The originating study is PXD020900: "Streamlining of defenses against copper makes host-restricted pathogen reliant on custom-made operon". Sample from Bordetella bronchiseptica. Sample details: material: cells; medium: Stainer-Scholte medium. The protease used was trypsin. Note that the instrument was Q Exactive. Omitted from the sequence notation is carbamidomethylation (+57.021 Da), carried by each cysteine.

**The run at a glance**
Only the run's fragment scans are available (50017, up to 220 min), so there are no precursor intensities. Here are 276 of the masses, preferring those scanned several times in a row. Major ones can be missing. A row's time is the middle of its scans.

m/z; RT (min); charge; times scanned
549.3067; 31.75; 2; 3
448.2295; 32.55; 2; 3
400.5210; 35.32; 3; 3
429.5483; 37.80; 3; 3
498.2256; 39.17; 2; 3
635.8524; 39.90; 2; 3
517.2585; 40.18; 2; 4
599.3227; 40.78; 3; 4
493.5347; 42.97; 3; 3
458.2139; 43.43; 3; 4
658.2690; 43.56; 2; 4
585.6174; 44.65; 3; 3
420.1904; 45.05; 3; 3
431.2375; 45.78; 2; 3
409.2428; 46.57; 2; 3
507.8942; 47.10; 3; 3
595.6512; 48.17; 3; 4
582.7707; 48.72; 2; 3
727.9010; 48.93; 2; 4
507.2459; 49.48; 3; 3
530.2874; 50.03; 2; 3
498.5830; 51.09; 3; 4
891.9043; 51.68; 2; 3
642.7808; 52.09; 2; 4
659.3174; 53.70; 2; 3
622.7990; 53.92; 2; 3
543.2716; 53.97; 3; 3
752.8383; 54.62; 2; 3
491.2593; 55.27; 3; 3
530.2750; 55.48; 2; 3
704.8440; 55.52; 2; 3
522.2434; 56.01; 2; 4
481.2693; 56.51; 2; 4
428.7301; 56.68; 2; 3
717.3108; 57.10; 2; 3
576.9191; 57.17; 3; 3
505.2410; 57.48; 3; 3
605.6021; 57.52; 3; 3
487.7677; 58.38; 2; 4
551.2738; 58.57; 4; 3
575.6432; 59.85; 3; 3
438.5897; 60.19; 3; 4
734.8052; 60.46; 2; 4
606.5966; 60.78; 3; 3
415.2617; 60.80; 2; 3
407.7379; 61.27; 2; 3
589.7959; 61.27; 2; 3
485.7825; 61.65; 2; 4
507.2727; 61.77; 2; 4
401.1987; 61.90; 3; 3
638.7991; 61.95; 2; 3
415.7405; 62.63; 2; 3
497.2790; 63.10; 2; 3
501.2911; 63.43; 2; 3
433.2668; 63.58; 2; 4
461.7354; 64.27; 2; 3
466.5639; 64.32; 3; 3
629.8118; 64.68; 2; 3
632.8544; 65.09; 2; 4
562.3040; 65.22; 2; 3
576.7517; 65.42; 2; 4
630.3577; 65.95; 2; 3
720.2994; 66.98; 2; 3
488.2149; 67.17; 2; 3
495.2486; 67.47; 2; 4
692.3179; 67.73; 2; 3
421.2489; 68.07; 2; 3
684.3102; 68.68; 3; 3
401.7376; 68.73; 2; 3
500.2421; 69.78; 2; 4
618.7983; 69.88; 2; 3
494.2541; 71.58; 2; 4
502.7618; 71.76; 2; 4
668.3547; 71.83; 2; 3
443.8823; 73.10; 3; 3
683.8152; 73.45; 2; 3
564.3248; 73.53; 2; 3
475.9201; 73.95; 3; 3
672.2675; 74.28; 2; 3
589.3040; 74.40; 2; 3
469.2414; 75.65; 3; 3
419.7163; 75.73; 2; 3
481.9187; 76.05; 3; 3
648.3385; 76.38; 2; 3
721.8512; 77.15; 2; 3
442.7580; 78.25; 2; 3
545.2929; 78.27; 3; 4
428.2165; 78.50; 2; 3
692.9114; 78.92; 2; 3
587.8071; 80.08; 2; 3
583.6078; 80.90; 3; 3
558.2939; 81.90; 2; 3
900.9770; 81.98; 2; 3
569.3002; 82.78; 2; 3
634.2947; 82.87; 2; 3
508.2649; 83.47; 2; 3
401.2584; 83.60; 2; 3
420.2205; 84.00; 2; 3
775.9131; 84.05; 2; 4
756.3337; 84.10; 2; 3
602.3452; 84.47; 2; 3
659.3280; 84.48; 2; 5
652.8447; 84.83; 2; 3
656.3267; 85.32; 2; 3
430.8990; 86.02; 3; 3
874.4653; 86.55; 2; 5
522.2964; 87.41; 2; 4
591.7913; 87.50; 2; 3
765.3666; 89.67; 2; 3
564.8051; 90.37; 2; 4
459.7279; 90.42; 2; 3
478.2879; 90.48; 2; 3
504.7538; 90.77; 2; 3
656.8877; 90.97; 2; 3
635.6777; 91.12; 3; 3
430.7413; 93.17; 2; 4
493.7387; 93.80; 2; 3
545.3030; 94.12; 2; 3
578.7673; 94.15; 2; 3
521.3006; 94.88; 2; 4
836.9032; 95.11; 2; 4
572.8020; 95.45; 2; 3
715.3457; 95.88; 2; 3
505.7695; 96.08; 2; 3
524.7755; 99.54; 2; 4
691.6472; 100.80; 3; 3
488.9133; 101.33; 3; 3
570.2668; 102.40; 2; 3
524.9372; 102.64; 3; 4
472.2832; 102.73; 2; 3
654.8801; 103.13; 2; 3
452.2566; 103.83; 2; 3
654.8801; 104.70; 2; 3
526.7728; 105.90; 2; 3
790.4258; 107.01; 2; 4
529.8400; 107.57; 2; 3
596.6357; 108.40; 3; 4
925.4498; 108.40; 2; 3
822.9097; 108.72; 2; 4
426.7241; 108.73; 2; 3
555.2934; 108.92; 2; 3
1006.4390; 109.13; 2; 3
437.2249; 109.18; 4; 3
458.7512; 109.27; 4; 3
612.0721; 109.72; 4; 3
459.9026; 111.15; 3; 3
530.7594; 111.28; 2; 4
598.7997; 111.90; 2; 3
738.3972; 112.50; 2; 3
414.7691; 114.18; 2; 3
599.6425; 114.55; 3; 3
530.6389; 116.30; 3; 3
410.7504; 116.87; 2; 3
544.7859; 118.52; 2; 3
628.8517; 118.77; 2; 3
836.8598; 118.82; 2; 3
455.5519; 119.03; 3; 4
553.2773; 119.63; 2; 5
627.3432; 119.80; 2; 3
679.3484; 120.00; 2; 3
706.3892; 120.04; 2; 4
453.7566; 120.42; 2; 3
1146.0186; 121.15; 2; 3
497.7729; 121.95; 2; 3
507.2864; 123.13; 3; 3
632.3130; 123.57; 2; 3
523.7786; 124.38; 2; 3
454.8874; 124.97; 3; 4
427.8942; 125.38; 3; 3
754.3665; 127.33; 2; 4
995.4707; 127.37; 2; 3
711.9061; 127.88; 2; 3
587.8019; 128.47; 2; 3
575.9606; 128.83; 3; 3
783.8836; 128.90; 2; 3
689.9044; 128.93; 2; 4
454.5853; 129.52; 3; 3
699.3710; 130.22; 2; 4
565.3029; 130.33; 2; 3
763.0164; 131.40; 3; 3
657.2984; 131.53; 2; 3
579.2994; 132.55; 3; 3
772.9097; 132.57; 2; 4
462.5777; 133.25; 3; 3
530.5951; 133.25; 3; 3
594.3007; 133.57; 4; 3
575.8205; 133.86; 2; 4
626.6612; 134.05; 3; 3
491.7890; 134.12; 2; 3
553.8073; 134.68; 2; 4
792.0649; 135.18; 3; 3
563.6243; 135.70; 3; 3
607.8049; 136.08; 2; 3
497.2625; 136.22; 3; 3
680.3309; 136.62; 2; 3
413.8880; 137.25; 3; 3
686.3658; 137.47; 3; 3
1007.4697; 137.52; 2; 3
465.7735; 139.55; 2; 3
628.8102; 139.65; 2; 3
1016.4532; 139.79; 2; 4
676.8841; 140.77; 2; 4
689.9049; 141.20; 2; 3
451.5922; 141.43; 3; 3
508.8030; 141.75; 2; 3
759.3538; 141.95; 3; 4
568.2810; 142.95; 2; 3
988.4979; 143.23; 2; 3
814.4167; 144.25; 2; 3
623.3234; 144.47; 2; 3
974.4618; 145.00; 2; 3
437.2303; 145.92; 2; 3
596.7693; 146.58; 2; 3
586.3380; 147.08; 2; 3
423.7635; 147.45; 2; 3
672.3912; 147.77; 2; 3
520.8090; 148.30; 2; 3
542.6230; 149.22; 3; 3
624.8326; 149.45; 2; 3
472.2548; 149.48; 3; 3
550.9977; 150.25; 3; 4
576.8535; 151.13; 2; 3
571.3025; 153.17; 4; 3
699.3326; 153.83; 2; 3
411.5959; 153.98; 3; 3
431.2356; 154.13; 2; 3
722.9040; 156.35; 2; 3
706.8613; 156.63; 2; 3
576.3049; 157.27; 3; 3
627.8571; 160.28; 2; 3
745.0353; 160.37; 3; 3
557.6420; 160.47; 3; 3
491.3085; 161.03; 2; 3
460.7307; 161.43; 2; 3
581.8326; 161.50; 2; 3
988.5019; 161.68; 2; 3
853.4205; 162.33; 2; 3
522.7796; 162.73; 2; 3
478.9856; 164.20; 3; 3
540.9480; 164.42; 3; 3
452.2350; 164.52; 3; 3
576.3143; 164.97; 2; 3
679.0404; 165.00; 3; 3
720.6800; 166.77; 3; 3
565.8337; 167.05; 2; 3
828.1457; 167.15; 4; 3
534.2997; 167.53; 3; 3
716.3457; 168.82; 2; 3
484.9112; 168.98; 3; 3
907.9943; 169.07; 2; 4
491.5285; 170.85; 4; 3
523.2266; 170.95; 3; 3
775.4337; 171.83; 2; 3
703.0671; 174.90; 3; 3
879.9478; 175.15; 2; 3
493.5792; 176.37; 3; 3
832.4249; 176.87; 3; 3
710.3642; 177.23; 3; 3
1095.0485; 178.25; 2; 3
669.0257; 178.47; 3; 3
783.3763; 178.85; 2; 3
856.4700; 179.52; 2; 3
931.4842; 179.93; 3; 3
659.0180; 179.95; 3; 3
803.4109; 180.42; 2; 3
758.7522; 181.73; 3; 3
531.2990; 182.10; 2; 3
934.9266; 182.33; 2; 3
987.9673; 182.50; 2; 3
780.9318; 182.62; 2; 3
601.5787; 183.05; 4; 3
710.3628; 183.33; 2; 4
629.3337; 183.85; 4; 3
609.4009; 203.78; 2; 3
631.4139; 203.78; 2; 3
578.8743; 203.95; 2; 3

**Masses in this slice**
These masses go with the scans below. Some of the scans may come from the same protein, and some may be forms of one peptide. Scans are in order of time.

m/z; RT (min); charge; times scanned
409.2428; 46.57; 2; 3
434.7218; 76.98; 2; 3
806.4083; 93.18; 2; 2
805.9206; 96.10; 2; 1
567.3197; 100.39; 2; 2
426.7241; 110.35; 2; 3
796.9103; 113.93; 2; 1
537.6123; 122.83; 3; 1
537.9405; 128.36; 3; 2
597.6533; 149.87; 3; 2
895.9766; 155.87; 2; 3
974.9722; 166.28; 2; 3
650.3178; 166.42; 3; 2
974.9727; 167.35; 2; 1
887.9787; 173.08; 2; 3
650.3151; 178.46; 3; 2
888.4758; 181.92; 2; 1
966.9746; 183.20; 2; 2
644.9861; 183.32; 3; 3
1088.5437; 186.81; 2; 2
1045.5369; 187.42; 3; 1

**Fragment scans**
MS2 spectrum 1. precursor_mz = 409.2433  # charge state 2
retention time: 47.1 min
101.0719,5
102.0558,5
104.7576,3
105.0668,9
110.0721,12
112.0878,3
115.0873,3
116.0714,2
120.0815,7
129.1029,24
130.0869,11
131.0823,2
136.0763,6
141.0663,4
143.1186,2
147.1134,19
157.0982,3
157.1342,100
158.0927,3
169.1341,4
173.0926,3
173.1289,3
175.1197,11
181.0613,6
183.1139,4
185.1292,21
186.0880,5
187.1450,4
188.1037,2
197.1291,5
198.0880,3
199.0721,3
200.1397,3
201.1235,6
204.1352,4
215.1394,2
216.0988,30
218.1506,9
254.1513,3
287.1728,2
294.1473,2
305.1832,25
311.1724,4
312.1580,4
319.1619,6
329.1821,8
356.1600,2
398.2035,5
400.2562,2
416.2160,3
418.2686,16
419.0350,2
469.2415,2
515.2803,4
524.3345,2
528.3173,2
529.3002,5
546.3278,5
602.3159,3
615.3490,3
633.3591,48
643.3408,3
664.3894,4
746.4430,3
ID: ALSQLSAK, 99%
Source protein: Malate dehydrogenase (mdh, Q7WD94)
Peak assignments: Q immonium 101.0719, y1-H2O 129.1029, y1-NH3 130.0869, y1 147.1134, a2 157.1342, b2 185.1292, internal SQ-CO 188.1037, internal SQ-H2O 198.0880, y2-H2O 200.1397, y2-NH3 201.1235, internal SQ 216.0988, y2 218.1506, b3-H2O 254.1513, y3-H2O 287.1728, y3 305.1832, internal LSQ-H2O 311.1724, internal LSQ 329.1821, y4-H2O 400.2562, internal SQLS 416.2160, y4 418.2686, y5-H2O 528.3173, y5-NH3 529.3002, y5 546.3278, y6-H2O 615.3490, y6 633.3591, y7 746.4430

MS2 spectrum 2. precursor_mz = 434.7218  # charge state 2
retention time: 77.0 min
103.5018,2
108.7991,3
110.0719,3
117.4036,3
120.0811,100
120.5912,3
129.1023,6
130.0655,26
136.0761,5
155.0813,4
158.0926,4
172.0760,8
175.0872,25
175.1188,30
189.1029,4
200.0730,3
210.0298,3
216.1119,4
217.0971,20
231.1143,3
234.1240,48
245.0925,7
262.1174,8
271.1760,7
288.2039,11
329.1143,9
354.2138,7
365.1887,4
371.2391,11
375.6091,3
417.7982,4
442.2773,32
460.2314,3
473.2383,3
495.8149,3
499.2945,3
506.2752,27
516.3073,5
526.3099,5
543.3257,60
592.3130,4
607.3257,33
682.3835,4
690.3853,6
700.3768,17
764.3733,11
ID: NFTAM[Oxidation]LR, 99%
Source protein: Malate dehydrogenase (mdh, Q7WD94)
Peak assignments: F immonium 120.0811, y1-NH3 158.0926, y1 175.1188, a2 234.1240, b2-NH3 245.0925, b2 262.1174, y2-NH3 271.1760, y2 288.2039, y3-CH4SO 371.2391, y4-CH4SO 442.2773, y4 506.2752, y5-CH4SO 543.3257, y5 607.3257

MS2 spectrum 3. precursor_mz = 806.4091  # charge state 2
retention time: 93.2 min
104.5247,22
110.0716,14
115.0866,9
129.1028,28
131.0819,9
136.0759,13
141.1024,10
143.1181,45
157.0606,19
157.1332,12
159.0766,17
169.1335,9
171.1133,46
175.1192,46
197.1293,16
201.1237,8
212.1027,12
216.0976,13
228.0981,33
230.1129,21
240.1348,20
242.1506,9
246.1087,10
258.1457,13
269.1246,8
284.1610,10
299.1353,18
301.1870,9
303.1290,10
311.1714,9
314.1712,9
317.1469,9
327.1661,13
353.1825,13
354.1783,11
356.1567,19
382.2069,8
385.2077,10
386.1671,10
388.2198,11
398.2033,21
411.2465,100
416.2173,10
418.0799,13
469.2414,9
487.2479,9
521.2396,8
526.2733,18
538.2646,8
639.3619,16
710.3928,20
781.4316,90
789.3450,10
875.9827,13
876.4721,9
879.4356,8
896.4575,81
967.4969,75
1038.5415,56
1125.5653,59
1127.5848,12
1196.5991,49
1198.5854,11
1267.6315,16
ID: GLSSAASAAN[Deamidated]AAIDHVR, 99%
Source protein: Malate dehydrogenase (mdh, Q7WD94)
Peak assignments: H immonium 110.0716, internal SA-CO 131.0819, a2 143.1181, internal SA 159.0766, b2 171.1133, y1 175.1192, internal LS 201.1237, internal SAA-H2O 212.1027, internal SSA-H2O 228.0981, internal SAA 230.1129, b3-H2O 240.1348, internal SSA 246.1087, b3 258.1457, internal SSAA 317.1469, b4-H2O 327.1661, a5 388.2198, b5-H2O 398.2033, y3 411.2465, b5 416.2173, b6-H2O 469.2414, b6 487.2479, y4 526.2733, y5 639.3619, y6 710.3928, y7 781.4316, y8-NH3 879.4356, y8 896.4575, y9 967.4969, y10 1038.5415, y11 1125.5653, y12 1196.5991, y13 1267.6315

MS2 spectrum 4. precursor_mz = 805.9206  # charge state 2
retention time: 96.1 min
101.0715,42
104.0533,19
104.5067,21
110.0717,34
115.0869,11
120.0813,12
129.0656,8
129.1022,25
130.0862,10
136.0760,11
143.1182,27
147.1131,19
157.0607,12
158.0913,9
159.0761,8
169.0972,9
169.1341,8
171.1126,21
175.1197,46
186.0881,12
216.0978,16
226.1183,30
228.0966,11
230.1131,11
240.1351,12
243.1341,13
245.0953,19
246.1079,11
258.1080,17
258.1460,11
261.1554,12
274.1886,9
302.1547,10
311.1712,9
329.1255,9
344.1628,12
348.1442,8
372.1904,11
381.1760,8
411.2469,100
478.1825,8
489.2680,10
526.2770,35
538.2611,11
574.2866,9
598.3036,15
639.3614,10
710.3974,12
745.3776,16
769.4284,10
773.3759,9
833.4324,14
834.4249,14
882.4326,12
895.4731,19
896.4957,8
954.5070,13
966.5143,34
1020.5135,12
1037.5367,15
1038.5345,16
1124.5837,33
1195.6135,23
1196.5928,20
Compared with scan 3, the neutral mass is about 0.98 Da lighter. The peaks in common include scan 3's b2, b3, y1, y3, y4, y5 and y6. Moved by the same mass: scan 3's y8 to 895.4731, y9 to 966.5143, y11 to 1124.5837, y12 to 1195.6135.
ID: GLSSAASAANAAIDHVR, 90%
Source protein: Malate dehydrogenase (mdh, Q7WD94)
Peak assignments: H immonium 110.0717, a2 143.1182, y1-NH3 158.0913, internal SA 159.0761, b2 171.1126, y1 175.1197, internal AN 186.0881, internal SSA-H2O 228.0966, internal SAA 230.1131, b3-H2O 240.1351, internal SSA 246.1079, b3 258.1460, y2 274.1886, y3 411.2469, y4 526.2770, b7 574.2866, y12++ 598.3036, y5 639.3614, y6 710.3974, y8 895.4731, y9 966.5143, y10-NH3 1020.5135, y10 1037.5367, y10 13C 1038.5345, y11 1124.5837, y12 1195.6135

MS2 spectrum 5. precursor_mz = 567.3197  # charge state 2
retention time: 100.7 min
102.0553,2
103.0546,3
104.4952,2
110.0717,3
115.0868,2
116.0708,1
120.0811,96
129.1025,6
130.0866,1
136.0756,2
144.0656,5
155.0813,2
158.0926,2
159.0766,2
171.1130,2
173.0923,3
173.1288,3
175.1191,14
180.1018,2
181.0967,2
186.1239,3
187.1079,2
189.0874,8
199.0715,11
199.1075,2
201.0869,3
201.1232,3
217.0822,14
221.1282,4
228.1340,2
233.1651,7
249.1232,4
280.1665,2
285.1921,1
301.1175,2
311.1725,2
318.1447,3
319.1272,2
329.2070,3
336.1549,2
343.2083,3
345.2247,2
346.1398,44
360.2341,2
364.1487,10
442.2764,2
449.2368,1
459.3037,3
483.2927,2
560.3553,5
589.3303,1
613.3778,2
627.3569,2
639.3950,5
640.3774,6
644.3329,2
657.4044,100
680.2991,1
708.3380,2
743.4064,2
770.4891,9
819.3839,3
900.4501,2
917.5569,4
ID: DTFIPTVGKR, 99%
Source protein: Malate dehydrogenase (mdh, Q7WD94)
Peak assignments: F immonium 120.0811, y1-NH3 158.0926, internal PT-CO 171.1130, internal TV-CO 173.1288, y1 175.1191, internal PT-H2O 181.0967, internal GK 186.1239, a2 189.0874, b2-H2O 199.0715, internal PT 199.1075, internal TV 201.1232, b2 217.0822, internal TF-CO 221.1282, internal TF 249.1232, internal VGK 285.1921, y6++ 329.2070, a3 336.1549, y3-NH3 343.2083, b3-H2O 346.1398, y3 360.2341, b3 364.1487, y4-NH3 442.2764, y4 459.3037, internal PTVGK 483.2927, y5 560.3553, y6-H2O 639.3950, y6-NH3 640.3774, y6 657.4044, y7 770.4891, y8 917.5569

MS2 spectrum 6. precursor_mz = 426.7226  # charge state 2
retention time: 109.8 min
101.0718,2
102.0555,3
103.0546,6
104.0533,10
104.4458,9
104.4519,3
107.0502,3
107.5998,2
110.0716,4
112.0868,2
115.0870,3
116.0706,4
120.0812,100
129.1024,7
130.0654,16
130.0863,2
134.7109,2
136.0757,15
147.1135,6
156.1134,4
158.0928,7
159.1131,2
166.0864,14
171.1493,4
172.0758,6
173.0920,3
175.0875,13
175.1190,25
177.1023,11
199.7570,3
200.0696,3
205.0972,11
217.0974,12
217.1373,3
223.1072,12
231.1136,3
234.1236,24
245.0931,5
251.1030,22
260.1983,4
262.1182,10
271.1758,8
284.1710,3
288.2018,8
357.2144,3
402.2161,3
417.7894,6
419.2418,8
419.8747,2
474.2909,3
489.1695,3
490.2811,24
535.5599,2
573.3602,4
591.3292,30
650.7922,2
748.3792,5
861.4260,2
Against scan 2, the neutral mass is about 16.00 Da lighter. Recurring here: scan 2's b2, y1 and y2. Moved by the same mass: that scan's y4 to 490.2811, y5 to 591.3292.
ID: NFTAMLR, 99%
Source protein: Malate dehydrogenase (mdh, Q7WD94)
Peak assignments: M immonium 104.0533, R-NH3 immonium 112.0868, F immonium 120.0812, y1-NH3 158.0928, internal TA 173.0920, y1 175.1190, a2 234.1236, b2-NH3 245.0931, b2 262.1182, y2-NH3 271.1758, y2 288.2018, y3-NH3 402.2161, y3 419.2418, y4 490.2811, y5 591.3292

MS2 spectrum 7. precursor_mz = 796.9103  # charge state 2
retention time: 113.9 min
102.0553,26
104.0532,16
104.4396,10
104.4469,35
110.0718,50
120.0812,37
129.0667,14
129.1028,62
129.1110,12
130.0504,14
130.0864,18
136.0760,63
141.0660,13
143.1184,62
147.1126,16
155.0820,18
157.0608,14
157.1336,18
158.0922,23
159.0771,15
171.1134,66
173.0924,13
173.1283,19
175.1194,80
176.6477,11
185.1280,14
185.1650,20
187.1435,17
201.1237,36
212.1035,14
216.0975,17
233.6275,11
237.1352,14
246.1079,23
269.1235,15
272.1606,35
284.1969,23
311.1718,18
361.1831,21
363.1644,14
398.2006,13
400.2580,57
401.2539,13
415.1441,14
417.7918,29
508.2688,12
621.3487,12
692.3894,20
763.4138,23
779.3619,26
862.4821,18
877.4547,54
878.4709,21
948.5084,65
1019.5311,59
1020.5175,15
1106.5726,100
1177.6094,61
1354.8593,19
Compared with scan 4, the neutral mass is about 18.02 Da lighter. Shared peaks include scan 4's b2 and y1. Moved by the same mass: that scan's y4 to 508.2688, y5 to 621.3487, y6 to 692.3894, y8 to 877.4547, y9 to 948.5084.
ID: GLSSAASAANAAID[Dehydrated]HVR, 85%
Source protein: Malate dehydrogenase (mdh, Q7WD94)
Peak assignments: H immonium 110.0718, internal SA-H2O 141.0660, a2 143.1184, internal AI-CO 157.1336, y1-NH3 158.0922, internal SA 159.0771, b2 171.1134, internal LS-CO 173.1283, y1 175.1194, internal AI 185.1280, internal LS 201.1237, internal HV 237.1352, internal SSA 246.1079, b5-H2O 398.2006, y4 508.2688, y5 621.3487, y6 692.3894, y7 763.4138, y8 877.4547, y9 948.5084, y10 1019.5311, y11 1106.5726, y12 1177.6094

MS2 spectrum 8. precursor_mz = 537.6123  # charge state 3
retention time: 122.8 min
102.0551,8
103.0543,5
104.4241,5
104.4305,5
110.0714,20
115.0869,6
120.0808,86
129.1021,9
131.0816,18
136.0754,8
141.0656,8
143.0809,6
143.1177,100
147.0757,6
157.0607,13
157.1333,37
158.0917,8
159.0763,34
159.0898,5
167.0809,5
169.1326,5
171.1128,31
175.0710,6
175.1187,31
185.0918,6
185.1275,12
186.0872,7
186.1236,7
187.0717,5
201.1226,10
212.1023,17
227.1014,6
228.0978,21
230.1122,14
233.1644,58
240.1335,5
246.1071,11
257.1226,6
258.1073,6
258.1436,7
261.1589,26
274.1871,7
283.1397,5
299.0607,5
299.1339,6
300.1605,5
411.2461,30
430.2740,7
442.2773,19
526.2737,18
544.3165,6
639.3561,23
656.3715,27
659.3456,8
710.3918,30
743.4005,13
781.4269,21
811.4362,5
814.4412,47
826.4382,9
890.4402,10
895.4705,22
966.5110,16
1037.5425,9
Same neutral mass as scan 4, in a different charge state, but 27 min later. The peaks in common include scan 4's y2, y3, y4, y5, y6, y8, y9 and y10.
ID: GLSSAASAANAAIDHVR, 99%
Source protein: Malate dehydrogenase (mdh, Q7WD94)
Peak assignments: H immonium 110.0714, a2 143.1177, y1-NH3 158.0917, b2 171.1128, y1 175.1187, internal SAA-H2O 212.1023, internal SSA-H2O 228.0978, internal SAA 230.1122, b3-H2O 240.1335, internal SSA 246.1071, internal AAN 257.1226, b3 258.1436, y2 274.1871, y3 411.2461, y4 526.2737, y5 639.3561, y6 710.3918, y7 781.4269, y8 895.4705, y9 966.5110, y10 1037.5425

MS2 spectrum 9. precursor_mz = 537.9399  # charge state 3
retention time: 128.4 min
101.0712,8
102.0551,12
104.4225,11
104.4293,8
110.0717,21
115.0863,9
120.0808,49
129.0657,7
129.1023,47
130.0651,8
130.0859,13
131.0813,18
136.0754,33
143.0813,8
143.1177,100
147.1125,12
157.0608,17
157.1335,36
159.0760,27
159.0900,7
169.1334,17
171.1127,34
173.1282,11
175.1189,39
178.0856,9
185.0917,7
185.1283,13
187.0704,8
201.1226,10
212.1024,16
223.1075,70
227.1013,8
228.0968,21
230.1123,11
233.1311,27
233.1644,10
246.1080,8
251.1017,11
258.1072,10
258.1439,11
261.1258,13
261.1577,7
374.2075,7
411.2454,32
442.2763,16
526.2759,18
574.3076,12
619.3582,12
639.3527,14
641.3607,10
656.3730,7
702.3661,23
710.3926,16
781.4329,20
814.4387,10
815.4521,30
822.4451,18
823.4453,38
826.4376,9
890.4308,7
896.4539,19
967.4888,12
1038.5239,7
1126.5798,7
The same neutral mass as scan 3, in a different charge state, but 35 min later. The peaks in common include scan 3's y3, y4, y5, y6, y7, y8, y9 and y10.
ID: GLSSAASAAN[Deamidated]AAIDHVR, 99%
Source protein: Malate dehydrogenase (mdh, Q7WD94)
Peak assignments: H immonium 110.0717, a2 143.1177, b2 171.1127, y1 175.1189, internal SAA-H2O 212.1024, internal SSA-H2O 228.0968, internal SAA 230.1123, internal SSA 246.1080, internal AAN[Deamidated] 258.1072, b3 258.1439, y3 411.2454, y4 526.2759, y5 639.3527, y6 710.3926, y7 781.4329, y8 896.4539, y9 967.4888, y10 1038.5239

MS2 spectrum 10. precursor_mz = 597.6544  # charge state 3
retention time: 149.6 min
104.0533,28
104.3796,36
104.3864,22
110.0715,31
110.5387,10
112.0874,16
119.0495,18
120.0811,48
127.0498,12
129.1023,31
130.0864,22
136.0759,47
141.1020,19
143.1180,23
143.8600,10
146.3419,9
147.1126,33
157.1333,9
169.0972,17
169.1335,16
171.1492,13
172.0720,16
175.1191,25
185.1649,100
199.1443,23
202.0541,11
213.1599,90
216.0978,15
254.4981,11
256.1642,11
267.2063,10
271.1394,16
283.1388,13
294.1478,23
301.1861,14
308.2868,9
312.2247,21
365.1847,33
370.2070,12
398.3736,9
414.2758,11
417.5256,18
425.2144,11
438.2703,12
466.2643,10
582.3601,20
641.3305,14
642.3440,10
ID: VLVVGNPANTNAYIAM[Oxidation]K, 90%
Source protein: Malate dehydrogenase (mdh, Q7WD94)
Peak assignments: M immonium 104.0533, y1-H2O 129.1023, y1-NH3 130.0864, Y immonium 136.0759, internal PA-CO 141.1020, y1 147.1126, internal PA 169.0972, internal VV-CO 171.1492, internal GN 172.0720, a2 185.1649, internal VV 199.1443, b2 213.1599, internal NT 216.0978, internal VVG 256.1642, internal VGN 271.1394, internal NPA 283.1388, y2 294.1478, y3-CH4SO 301.1861, b3 312.2247, y3 365.1847, internal VVGN 370.2070, b6 582.3601, y5 641.3305

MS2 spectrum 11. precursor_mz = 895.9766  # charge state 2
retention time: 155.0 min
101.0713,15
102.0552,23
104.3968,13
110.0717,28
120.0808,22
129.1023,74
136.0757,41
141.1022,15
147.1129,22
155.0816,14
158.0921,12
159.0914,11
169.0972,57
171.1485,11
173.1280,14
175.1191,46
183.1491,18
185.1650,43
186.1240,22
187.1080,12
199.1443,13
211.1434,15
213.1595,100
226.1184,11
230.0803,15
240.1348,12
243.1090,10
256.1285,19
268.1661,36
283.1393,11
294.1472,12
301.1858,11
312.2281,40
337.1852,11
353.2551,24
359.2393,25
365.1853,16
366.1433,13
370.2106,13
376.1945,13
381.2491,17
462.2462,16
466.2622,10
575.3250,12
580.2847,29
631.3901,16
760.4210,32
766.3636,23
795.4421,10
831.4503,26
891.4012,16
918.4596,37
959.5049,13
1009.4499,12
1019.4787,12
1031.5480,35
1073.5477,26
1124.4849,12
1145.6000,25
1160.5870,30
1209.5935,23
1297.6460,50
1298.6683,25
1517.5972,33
The same neutral mass as scan 10, at another charge, but 5 min later. The peaks in common include that scan's b2, b3, y1, y2 and y3.
ID: VLVVGNPANTNAYIAM[Oxidation]K, 90%
Source protein: Malate dehydrogenase (mdh, Q7WD94)
Peak assignments: y1-H2O 129.1023, Y immonium 136.0757, y1 147.1129, a2 185.1650, b2 213.1595, internal NPA 283.1393, y2 294.1472, y3-CH4SO 301.1858, b3 312.2281, y3 365.1853, internal VVGN 370.2106, y11-CH4SO 1145.6000, y11 1209.5935

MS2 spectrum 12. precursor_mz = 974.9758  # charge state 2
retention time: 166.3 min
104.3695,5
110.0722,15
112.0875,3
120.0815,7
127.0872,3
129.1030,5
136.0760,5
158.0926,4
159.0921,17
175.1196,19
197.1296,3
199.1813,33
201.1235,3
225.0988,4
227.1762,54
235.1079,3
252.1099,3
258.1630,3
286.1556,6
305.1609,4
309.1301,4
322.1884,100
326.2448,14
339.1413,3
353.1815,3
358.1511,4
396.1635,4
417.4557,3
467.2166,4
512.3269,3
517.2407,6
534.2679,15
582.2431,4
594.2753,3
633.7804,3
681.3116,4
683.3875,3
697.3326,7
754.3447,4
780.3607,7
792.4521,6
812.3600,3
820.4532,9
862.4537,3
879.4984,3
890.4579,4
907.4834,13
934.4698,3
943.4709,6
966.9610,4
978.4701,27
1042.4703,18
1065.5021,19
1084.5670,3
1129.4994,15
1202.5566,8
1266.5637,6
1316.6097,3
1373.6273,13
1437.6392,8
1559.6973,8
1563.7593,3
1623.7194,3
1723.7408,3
ID: LIVWGNHSPTM[Oxidation]YPDFR, 99%
Source protein: Malate dehydrogenase (mdh, Q7WD94)
Peak assignments: H immonium 110.0722, R-NH3 immonium 112.0875, F immonium 120.0815, Y immonium 136.0760, y1-NH3 158.0926, W immonium 159.0921, y1 175.1196, a2 199.1813, internal HS 225.0988, b2 227.1762, internal NH 252.1099, internal VW-CO 258.1630, internal VW 286.1556, y2-NH3 305.1609, internal GNH 309.1301, y2 322.1884, b3 326.2448, internal NHS 339.1413, internal WGN 358.1511, internal GNHS 396.1635, b4 512.3269, y4-NH3 517.2407, y4 534.2679, y10++ 633.7804, b6 683.3875, y5 697.3326, y13-CH4SO++ 780.3607, a7 792.4521, y13++ 812.3600, b7 820.4532, b8-NH3 890.4579, b8 907.4834, y8-CH4SO 978.4701, y8 1042.4703, y9-CH4SO 1065.5021, y9 1129.4994, y10-CH4SO 1202.5566, y10 1266.5637, y11-CH4SO 1316.6097, y12-CH4SO 1373.6273, y12 1437.6392, b14-CH4SO 1563.7593, y13 1623.7194

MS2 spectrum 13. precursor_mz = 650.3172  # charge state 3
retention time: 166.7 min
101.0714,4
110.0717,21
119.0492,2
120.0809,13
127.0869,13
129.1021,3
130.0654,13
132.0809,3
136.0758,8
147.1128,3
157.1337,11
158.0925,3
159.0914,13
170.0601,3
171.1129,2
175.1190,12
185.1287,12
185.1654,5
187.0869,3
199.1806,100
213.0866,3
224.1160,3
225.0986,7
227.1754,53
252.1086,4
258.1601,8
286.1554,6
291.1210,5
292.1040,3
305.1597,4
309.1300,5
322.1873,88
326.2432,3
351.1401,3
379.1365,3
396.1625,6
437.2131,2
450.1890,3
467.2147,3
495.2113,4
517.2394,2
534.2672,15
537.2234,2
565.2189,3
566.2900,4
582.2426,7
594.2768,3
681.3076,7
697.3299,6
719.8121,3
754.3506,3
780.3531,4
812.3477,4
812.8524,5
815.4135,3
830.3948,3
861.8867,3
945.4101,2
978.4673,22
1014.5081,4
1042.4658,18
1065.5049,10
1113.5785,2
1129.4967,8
Same neutral mass as scan 12, at another charge and at about the same time. Recurring here: scan 12's b3, y1, y2, y4, y5, y8, y9 and y13++.
ID: LIVWGNHSPTM[Oxidation]YPDFR, 99%
Source protein: Malate dehydrogenase (mdh, Q7WD94)
Peak assignments: H immonium 110.0717, F immonium 120.0809, Y immonium 136.0758, y1-NH3 158.0925, W immonium 159.0914, y1 175.1190, a2 199.1806, internal PD 213.0866, internal NH-CO 224.1160, internal HS 225.0986, b2 227.1754, internal NH 252.1086, internal VW-CO 258.1601, internal VW 286.1554, y2-NH3 305.1597, internal GNH 309.1300, y2 322.1873, b3 326.2432, internal GNHS 396.1625, y3 437.2131, internal WGNH 495.2113, y4-NH3 517.2394, y4 534.2672, y5 697.3299, y13-CH4SO++ 780.3531, y13++ 812.3477, y13++ 13C 812.8524, y14++ 861.8867, y7 945.4101, y8-CH4SO 978.4673, y8 1042.4658, y9-CH4SO 1065.5049, y9 1129.4967

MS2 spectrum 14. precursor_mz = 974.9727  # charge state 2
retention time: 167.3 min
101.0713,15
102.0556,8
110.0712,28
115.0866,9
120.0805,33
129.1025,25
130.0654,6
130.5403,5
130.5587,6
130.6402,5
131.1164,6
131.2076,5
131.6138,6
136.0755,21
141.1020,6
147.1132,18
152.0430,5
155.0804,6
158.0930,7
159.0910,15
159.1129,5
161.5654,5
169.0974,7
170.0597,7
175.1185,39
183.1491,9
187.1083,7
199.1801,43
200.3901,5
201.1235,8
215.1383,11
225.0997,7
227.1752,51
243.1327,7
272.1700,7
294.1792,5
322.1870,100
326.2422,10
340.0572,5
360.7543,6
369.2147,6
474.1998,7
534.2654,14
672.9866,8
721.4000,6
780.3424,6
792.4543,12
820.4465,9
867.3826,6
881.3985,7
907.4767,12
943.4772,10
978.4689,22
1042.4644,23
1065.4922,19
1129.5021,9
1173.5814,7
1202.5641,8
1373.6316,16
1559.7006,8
Same neutral mass as scan 13, in a different charge state. Recurring here: that scan's b2, b3, y1, y2, y4, y8 and y9.
ID: LIVWGNHSPTM[Oxidation]YPDFR, 90%
Source protein: Malate dehydrogenase (mdh, Q7WD94)
Peak assignments: H immonium 110.0712, F immonium 120.0805, Y immonium 136.0755, y1-NH3 158.0930, W immonium 159.0910, y1 175.1185, a2 199.1801, internal HS 225.0997, b2 227.1752, y2 322.1870, b3 326.2422, y4 534.2654, a7 792.4543, b7 820.4465, b8 907.4767, y8-CH4SO 978.4689, y8 1042.4644, y9-CH4SO 1065.4922, y9 1129.5021, y10-CH4SO 1202.5641, y13-CH4SO 1559.7006

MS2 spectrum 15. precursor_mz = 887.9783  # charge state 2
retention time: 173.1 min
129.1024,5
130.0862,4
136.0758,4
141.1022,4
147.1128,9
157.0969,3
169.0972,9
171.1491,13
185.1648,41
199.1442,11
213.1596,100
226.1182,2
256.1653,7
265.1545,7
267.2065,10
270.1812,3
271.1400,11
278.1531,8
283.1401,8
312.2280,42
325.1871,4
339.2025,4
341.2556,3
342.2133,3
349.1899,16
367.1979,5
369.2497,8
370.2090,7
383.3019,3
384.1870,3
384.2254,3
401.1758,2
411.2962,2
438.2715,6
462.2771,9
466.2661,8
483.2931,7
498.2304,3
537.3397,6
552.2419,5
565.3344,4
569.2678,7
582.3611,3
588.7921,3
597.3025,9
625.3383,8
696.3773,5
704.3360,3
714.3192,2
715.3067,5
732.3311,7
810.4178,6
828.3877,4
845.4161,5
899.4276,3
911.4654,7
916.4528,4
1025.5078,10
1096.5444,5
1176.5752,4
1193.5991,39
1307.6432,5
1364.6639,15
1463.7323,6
Relative to scan 11, this peptide measures about 16.00 Da lighter. The peaks in common include scan 11's b2, b3 and y1. Moved by the same mass: scan 11's y2 to 278.1531, y3 to 349.1899, y11 to 1193.5991.
ID: VLVVGNPANTNAYIAMK, 99%
Source protein: Malate dehydrogenase (mdh, Q7WD94)
Peak assignments: y1-H2O 129.1024, y1-NH3 130.0862, Y immonium 136.0758, internal PA-CO 141.1022, y1 147.1128, internal VG 157.0969, internal PA 169.0972, internal VV-CO 171.1491, a2 185.1648, internal VV 199.1442, b2 213.1596, internal VVG 256.1653, internal VGN 271.1400, y2 278.1531, internal NPA 283.1401, b3 312.2280, y3 349.1899, internal LVVG 369.2497, internal VVGN 370.2090, a4 383.3019, internal PANT 384.1870, internal ANTN 401.1758, b4 411.2962, y4 462.2771, internal PANTN 498.2304, b6-NH3 565.3344, internal PANTNA 569.2678, b6 582.3611, y11-NH3++ 588.7921, y11++ 597.3025, y5 625.3383, y6 696.3773, y7 810.4178, y8 911.4654, y9 1025.5078, y10 1096.5444, y11-NH3 1176.5752, y11 1193.5991, y12 1307.6432, y13 1364.6639, y14 1463.7323

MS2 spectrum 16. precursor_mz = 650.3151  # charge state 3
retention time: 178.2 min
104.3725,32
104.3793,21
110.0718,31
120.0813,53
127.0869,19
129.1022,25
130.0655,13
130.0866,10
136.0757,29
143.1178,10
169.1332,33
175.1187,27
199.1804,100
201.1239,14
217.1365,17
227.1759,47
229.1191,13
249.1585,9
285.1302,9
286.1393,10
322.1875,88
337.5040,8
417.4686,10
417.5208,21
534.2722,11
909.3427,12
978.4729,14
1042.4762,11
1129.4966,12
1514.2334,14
The same precursor as scan 13, but 12 min later. The peaks in common include that scan's b2, y1, y2, y4, y8 and y9.
ID: LIVWGNHSPTM[Oxidation]YPDFR, 90%
Source protein: Malate dehydrogenase (mdh, Q7WD94)
Peak assignments: H immonium 110.0718, F immonium 120.0813, Y immonium 136.0757, y1 175.1187, a2 199.1804, b2 227.1759, internal SPT 286.1393, y2 322.1875, y4 534.2722, y8-CH4SO 978.4729, y8 1042.4762, y9 1129.4966

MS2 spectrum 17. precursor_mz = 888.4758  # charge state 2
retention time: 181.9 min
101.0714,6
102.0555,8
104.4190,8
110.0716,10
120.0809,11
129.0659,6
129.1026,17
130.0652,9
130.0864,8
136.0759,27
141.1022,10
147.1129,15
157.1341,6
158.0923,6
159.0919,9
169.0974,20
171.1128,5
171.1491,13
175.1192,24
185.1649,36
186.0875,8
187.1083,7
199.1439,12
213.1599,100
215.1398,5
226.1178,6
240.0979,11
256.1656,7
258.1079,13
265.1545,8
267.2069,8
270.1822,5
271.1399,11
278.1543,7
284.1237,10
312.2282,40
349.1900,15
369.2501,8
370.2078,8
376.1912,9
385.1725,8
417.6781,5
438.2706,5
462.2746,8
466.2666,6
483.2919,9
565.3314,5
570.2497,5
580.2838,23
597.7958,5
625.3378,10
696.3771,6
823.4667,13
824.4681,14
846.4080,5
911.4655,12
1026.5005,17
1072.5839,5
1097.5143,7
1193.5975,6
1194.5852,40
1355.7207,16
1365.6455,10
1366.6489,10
Against scan 15, this peptide measures about 1.00 Da heavier. Recurring here: that scan's b3, y1, y2, y3, y4, y5, y6 and y8. Moved by the same mass, divided by the ion's charge: that scan's y9 to 1026.5005, y11 to 1194.5852, y11++ to 597.7958, y13 to 1365.6455.
ID: VLVVGNPAN[Deamidated]TNAYIAMK, 95%
Source protein: Malate dehydrogenase (mdh, Q7WD94)
Peak assignments: y1-H2O 129.1026, y1-NH3 130.0864, Y immonium 136.0759, internal PA-CO 141.1022, y1 147.1129, internal NA-CO 158.0923, internal PA 169.0974, internal VV-CO 171.1491, a2 185.1649, internal NA 186.0875, internal VV 199.1439, b2 213.1599, internal VVG 256.1656, internal VGN 271.1399, y2 278.1543, internal PAN[Deamidated] 284.1237, b3 312.2282, y3 349.1900, internal LVVG 369.2501, internal VVGN 370.2078, internal PAN[Deamidated]T 385.1725, y4 462.2746, b6-NH3 565.3314, internal PAN[Deamidated]TNA 570.2497, y11++ 597.7958, y5 625.3378, y6 696.3771, y8 911.4655, y9 1026.5005, y11 1194.5852, y13 1365.6455, y13 13C 1366.6489

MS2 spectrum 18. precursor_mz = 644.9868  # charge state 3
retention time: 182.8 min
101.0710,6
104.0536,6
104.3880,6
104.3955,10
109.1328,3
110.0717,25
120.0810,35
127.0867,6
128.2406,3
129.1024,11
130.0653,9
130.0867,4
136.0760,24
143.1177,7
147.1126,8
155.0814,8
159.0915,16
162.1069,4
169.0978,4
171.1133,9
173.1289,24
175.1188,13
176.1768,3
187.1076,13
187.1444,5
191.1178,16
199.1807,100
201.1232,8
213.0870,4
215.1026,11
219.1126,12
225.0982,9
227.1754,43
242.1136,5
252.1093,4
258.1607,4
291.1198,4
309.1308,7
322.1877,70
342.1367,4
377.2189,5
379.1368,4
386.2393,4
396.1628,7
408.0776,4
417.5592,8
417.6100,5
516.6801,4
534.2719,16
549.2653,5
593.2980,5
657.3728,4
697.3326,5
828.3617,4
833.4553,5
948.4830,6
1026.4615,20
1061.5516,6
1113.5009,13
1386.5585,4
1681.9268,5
Relative to scan 16, the neutral mass is about 15.98 Da lighter. Recurring here: scan 16's b2, y1, y2 and y4. Moved by the same mass: that scan's y9 to 1113.5009.
ID: LIVWGNHSPTMYPDFR, 99%
Source protein: Malate dehydrogenase (mdh, Q7WD94)
Peak assignments: M immonium 104.0536, H immonium 110.0717, F immonium 120.0810, Y immonium 136.0760, W immonium 159.0915, y1 175.1188, a2 199.1807, internal PD 213.0870, y3++ 219.1126, internal HS 225.0982, b2 227.1754, internal NH 252.1093, internal GNH 309.1308, y2 322.1877, internal GNHS 396.1628, y4 534.2719, y5 697.3326, y6 828.3617, y8 1026.4615, y9 1113.5009

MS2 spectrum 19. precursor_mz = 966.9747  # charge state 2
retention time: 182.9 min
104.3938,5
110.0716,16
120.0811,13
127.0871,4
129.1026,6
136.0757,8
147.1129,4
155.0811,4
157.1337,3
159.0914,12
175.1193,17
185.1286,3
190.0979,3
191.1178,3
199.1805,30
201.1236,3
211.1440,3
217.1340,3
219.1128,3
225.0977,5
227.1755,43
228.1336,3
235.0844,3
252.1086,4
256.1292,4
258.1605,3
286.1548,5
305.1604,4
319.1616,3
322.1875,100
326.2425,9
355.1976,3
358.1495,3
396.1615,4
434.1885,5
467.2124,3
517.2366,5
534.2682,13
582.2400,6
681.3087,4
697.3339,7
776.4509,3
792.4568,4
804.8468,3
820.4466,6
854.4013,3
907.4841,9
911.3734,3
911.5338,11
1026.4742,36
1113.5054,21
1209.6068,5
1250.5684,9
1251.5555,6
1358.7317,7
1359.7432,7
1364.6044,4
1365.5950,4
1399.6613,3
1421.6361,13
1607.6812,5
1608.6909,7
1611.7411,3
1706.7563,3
The same neutral mass as scan 18, at another charge and at about the same time. Shared peaks include scan 18's b2, y1, y2, y4, y5, y8 and y9.
ID: LIVWGNHSPTMYPDFR, 99%
Source protein: Malate dehydrogenase (mdh, Q7WD94)
Peak assignments: H immonium 110.0716, F immonium 120.0811, Y immonium 136.0757, W immonium 159.0914, y1 175.1193, a2 199.1805, internal HS 225.0977, b2 227.1755, internal NH 252.1086, internal VW-CO 258.1605, internal VW 286.1548, y2-NH3 305.1604, y2 322.1875, b3 326.2425, internal WGN 358.1495, internal TMY 396.1615, y4-NH3 517.2366, y4 534.2682, y5 697.3339, a7 792.4568, b7 820.4466, b8 907.4841, y8 1026.4742, y9 1113.5054, y10 1250.5684, y11 1364.6044, b12 1399.6613, y12 1421.6361, y13 1607.6812, y13 13C 1608.6909, b14 1611.7411, y14 1706.7563

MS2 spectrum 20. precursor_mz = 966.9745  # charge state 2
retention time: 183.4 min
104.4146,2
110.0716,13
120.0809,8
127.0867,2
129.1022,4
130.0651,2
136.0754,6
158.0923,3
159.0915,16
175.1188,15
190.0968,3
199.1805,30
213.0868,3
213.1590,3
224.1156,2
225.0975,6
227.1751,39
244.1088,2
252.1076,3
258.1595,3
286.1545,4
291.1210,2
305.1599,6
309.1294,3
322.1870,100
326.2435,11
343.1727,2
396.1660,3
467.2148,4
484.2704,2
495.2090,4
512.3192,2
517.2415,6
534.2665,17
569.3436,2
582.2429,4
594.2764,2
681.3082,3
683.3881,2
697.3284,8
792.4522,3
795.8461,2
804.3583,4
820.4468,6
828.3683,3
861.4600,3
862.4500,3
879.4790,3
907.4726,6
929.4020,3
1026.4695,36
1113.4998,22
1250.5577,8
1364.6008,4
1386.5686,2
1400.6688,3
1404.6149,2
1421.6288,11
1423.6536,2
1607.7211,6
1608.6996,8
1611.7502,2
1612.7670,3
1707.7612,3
Same precursor as scan 19. Shared peaks include scan 19's y2, y4, y5, y8, y9, y10, y11 and y12.
ID: LIVWGNHSPTMYPDFR, 99%
Source protein: Malate dehydrogenase (mdh, Q7WD94)
Peak assignments: H immonium 110.0716, F immonium 120.0809, Y immonium 136.0754, y1-NH3 158.0923, W immonium 159.0915, y1 175.1188, a2 199.1805, internal PD 213.0868, internal IV 213.1590, internal NH-CO 224.1156, internal HS 225.0975, b2 227.1751, internal WG 244.1088, internal NH 252.1076, internal VW-CO 258.1595, internal VW 286.1545, y2-NH3 305.1599, internal GNH 309.1294, y2 322.1870, b3 326.2435, internal WGNH 495.2090, b4 512.3192, y4-NH3 517.2415, y4 534.2665, b5 569.3436, b6 683.3881, y5 697.3284, a7 792.4522, y13-NH3++ 795.8461, y13++ 804.3583, b7 820.4468, y6 828.3683, a8 879.4790, b8 907.4726, y8 1026.4695, y9 1113.4998, y10 1250.5577, y11 1364.6008, y12 1421.6288, b14 1611.7502, b14 13C 1612.7670

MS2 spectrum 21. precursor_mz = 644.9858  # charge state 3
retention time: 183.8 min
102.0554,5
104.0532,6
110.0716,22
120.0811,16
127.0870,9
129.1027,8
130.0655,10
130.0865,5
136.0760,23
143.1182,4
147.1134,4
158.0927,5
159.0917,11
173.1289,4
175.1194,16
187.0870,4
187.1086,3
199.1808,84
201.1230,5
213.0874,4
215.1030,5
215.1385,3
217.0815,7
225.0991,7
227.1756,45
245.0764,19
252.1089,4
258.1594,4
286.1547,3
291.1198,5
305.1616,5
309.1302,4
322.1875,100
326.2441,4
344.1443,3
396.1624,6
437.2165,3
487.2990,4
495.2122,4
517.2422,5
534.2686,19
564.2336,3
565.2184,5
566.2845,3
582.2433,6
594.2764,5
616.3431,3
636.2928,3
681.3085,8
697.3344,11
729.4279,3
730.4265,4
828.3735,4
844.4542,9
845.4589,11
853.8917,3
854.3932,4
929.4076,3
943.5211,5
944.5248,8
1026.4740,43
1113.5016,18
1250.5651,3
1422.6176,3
Same neutral mass as scan 19, at another charge. The peaks in common include scan 19's b3, y1, y2, y4, y5, y8, y9 and y10.
ID: LIVWGNHSPTMYPDFR, 99%
Source protein: Malate dehydrogenase (mdh, Q7WD94)
Peak assignments: M immonium 104.0532, H immonium 110.0716, F immonium 120.0811, Y immonium 136.0760, y1-NH3 158.0927, W immonium 159.0917, y1 175.1194, a2 199.1808, internal PD 213.0874, internal HS 225.0991, b2 227.1756, internal NH 252.1089, internal VW-CO 258.1594, internal VW 286.1547, y2-NH3 305.1616, internal GNH 309.1302, y2 322.1875, b3 326.2441, internal TMY 396.1624, y3 437.2165, internal WGNH 495.2122, y4-NH3 517.2422, y4 534.2686, y5 697.3344, y6 828.3735, y14++ 853.8917, y14++ 13C 854.3932, y8 1026.4740, y9 1113.5016, y10 1250.5651

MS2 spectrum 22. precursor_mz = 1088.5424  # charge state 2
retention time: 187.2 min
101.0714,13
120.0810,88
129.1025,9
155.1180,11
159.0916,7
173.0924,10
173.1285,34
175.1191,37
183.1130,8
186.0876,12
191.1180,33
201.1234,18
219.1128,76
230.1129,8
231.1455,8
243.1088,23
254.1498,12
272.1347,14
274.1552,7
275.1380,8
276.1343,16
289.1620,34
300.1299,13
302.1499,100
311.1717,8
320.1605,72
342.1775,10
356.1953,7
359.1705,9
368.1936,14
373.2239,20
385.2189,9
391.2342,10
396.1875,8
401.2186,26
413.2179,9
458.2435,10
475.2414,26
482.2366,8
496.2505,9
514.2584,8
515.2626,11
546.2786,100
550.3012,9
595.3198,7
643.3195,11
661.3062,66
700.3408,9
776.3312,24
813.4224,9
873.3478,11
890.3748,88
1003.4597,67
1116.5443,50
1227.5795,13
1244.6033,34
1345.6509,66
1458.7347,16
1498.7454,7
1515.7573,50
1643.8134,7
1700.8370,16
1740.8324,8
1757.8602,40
ID: FATVGGQGLTQLINDDAWNR, 99%
Source protein: Malate dehydrogenase (mdh, Q7WD94)
Peak assignments: Q immonium 101.0714, F immonium 120.0810, W immonium 159.0916, internal AT 173.0924, internal TV-CO 173.1285, y1 175.1191, internal TV-H2O 183.1130, internal GQ 186.0876, a2 191.1180, internal TV 201.1234, b2 219.1128, internal TQ 230.1129, internal GGQ 243.1088, y2-NH3 272.1347, y2 289.1620, internal GGQG 300.1299, b3-H2O 302.1499, b3 320.1605, internal VGGQ 342.1775, internal GQGL 356.1953, b4-H2O 401.2186, b5-H2O 458.2435, y3 475.2414, b6-H2O 515.2626, y4 546.2786, b7-H2O 643.3195, y5 661.3062, b8-H2O 700.3408, y6 776.3312, b9-H2O 813.4224, y7-NH3 873.3478, y7 890.3748, y8 1003.4597, y9 1116.5443, y10-NH3 1227.5795, y10 1244.6033, y11 1345.6509, y12 1458.7347, b15-NH3 1498.7454, y14 1643.8134, y15 1700.8370, y16-NH3 1740.8324, y16 1757.8602

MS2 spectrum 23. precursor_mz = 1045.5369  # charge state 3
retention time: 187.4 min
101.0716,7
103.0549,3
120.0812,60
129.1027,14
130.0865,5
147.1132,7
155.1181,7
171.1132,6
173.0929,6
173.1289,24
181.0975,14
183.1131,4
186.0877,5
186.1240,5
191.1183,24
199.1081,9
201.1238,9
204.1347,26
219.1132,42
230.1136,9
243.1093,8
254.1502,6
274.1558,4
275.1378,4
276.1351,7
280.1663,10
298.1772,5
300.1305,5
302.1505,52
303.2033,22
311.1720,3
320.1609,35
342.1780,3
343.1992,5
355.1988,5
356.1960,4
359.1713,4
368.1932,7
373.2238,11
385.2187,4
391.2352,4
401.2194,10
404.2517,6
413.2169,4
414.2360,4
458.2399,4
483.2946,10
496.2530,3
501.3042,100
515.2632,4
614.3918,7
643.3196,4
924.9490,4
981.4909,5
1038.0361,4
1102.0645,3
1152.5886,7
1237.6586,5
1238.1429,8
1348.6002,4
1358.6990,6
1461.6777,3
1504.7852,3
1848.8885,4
Against scan 22, the neutral mass is about 958.52 Da heavier. Shared peaks include that scan's b2 and b3. Moved by the same mass: that scan's y4 to 1504.7852 (y13 here), y7 to 1848.8885 (y16 here).
ID: FATVGGQGLTQLINDDAWNRDTFIPTVGK, 99%
Source protein: Malate dehydrogenase (mdh, Q7WD94)
Peak assignments: Q immonium 101.0716, F immonium 120.0812, y1-H2O 129.1027, y1-NH3 130.0865, y1 147.1132, internal GL 171.1132, internal AT 173.0929, internal TV-CO 173.1289, internal PT-H2O 181.0975, internal TV-H2O 183.1131, internal GQ 186.0877, y2-H2O 186.1240, a2 191.1183, internal PT 199.1081, internal TV 201.1238, y2 204.1347, b2 219.1132, internal TQ 230.1136, internal GGQ 243.1093, internal PTV-H2O 280.1663, internal PTV 298.1772, internal GGQG 300.1305, b3-H2O 302.1505, y3 303.2033, b3 320.1609, internal VGGQ 342.1780, internal LTQ 343.1992, internal PTVG 355.1988, internal GQGL 356.1960, b4-H2O 401.2194, y4 404.2517, b5-H2O 458.2399, y5-H2O 483.2946, y5 501.3042, b6-H2O 515.2632, y6 614.3918, b7-H2O 643.3196, y16++ 924.9490, y17++ 981.4909, y18++ 1038.0361, y19++ 1102.0645, y20++ 1152.5886, y25++ 1358.6990, y13 1504.7852, y16 1848.8885

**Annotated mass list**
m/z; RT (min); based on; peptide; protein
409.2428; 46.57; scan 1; ALSQLSAK; mdh
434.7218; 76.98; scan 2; NFTAM[Oxidation]LR; mdh
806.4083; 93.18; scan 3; GLSSAASAAN[Deamidated]AAIDHVR; mdh
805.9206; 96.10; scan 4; GLSSAASAANAAIDHVR; mdh
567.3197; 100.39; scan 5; DTFIPTVGKR; mdh
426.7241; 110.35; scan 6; NFTAMLR; mdh
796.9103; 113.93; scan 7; GLSSAASAANAAID[Dehydrated]HVR; mdh
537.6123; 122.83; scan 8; GLSSAASAANAAIDHVR; mdh
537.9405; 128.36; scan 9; GLSSAASAAN[Deamidated]AAIDHVR; mdh
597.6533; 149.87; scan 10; VLVVGNPANTNAYIAM[Oxidation]K; mdh
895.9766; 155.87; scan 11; VLVVGNPANTNAYIAM[Oxidation]K; mdh
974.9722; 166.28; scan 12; LIVWGNHSPTM[Oxidation]YPDFR; mdh
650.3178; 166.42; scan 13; LIVWGNHSPTM[Oxidation]YPDFR; mdh
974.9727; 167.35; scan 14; LIVWGNHSPTM[Oxidation]YPDFR; mdh
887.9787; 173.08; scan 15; VLVVGNPANTNAYIAMK; mdh
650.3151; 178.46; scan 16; LIVWGNHSPTM[Oxidation]YPDFR; mdh
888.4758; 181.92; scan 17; VLVVGNPAN[Deamidated]TNAYIAMK; mdh
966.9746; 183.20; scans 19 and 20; LIVWGNHSPTMYPDFR; mdh
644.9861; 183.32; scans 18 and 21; LIVWGNHSPTMYPDFR; mdh
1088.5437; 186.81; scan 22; FATVGGQGLTQLINDDAWNR; mdh
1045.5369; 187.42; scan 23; FATVGGQGLTQLINDDAWNRDTFIPTVGK; mdh

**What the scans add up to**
- Scans 1, 2, 3, 4, 5, 6, 7, 8, 9, 10, 11, 12, 13, 14, 15, 16, 17, 18, 19, 20, 21, 22 and 23: 8 peptides of Malate dehydrogenase (mdh, Q7WD94). These scans cover residues 129-145, 154-160, 166-173, 184-229 and 238-254 of its 329 residues.